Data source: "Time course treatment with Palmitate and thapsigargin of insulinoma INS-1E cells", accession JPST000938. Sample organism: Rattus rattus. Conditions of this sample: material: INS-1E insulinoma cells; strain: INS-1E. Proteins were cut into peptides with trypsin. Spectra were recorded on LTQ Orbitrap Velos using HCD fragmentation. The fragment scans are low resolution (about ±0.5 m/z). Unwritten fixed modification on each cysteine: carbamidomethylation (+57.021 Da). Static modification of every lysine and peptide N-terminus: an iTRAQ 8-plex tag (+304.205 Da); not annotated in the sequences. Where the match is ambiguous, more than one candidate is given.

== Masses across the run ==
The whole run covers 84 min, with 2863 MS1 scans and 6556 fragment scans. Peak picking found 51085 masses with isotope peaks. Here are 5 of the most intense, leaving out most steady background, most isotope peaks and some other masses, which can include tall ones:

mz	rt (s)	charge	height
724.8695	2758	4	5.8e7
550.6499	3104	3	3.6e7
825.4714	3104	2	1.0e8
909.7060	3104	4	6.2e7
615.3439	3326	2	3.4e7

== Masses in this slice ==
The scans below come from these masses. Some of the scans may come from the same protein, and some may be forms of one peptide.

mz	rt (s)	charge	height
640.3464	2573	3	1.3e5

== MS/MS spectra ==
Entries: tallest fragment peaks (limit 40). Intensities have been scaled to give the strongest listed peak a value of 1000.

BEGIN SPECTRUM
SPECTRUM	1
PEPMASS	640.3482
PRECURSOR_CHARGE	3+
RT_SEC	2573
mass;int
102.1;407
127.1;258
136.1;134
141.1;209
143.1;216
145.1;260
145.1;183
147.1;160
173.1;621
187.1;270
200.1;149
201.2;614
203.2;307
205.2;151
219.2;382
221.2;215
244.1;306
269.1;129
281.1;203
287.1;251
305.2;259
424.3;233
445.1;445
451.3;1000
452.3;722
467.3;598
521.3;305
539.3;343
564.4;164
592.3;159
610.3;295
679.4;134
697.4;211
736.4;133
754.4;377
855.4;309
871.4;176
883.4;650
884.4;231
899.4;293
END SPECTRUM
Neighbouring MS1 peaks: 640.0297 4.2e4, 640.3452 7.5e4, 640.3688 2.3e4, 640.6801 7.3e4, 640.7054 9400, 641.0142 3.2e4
Interpretation: M[Oxidation]ASSGPTTNRSGK as its M+1 isotope, probability 0.35; EFLQLIGYSNFQR, probability 0.35
Ion assignments under the best match: y1 (451.3) | b5 (754.4) | b3 (610.3) | a1 (424.3) | b4 (697.4) | b3-H2O (592.3) | b4-H2O (679.4) | b5-H2O (736.4)

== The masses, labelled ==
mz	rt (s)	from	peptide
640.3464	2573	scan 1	M[Oxidation]ASSGPTTNRSGK as its M+1 isotope (only a guess)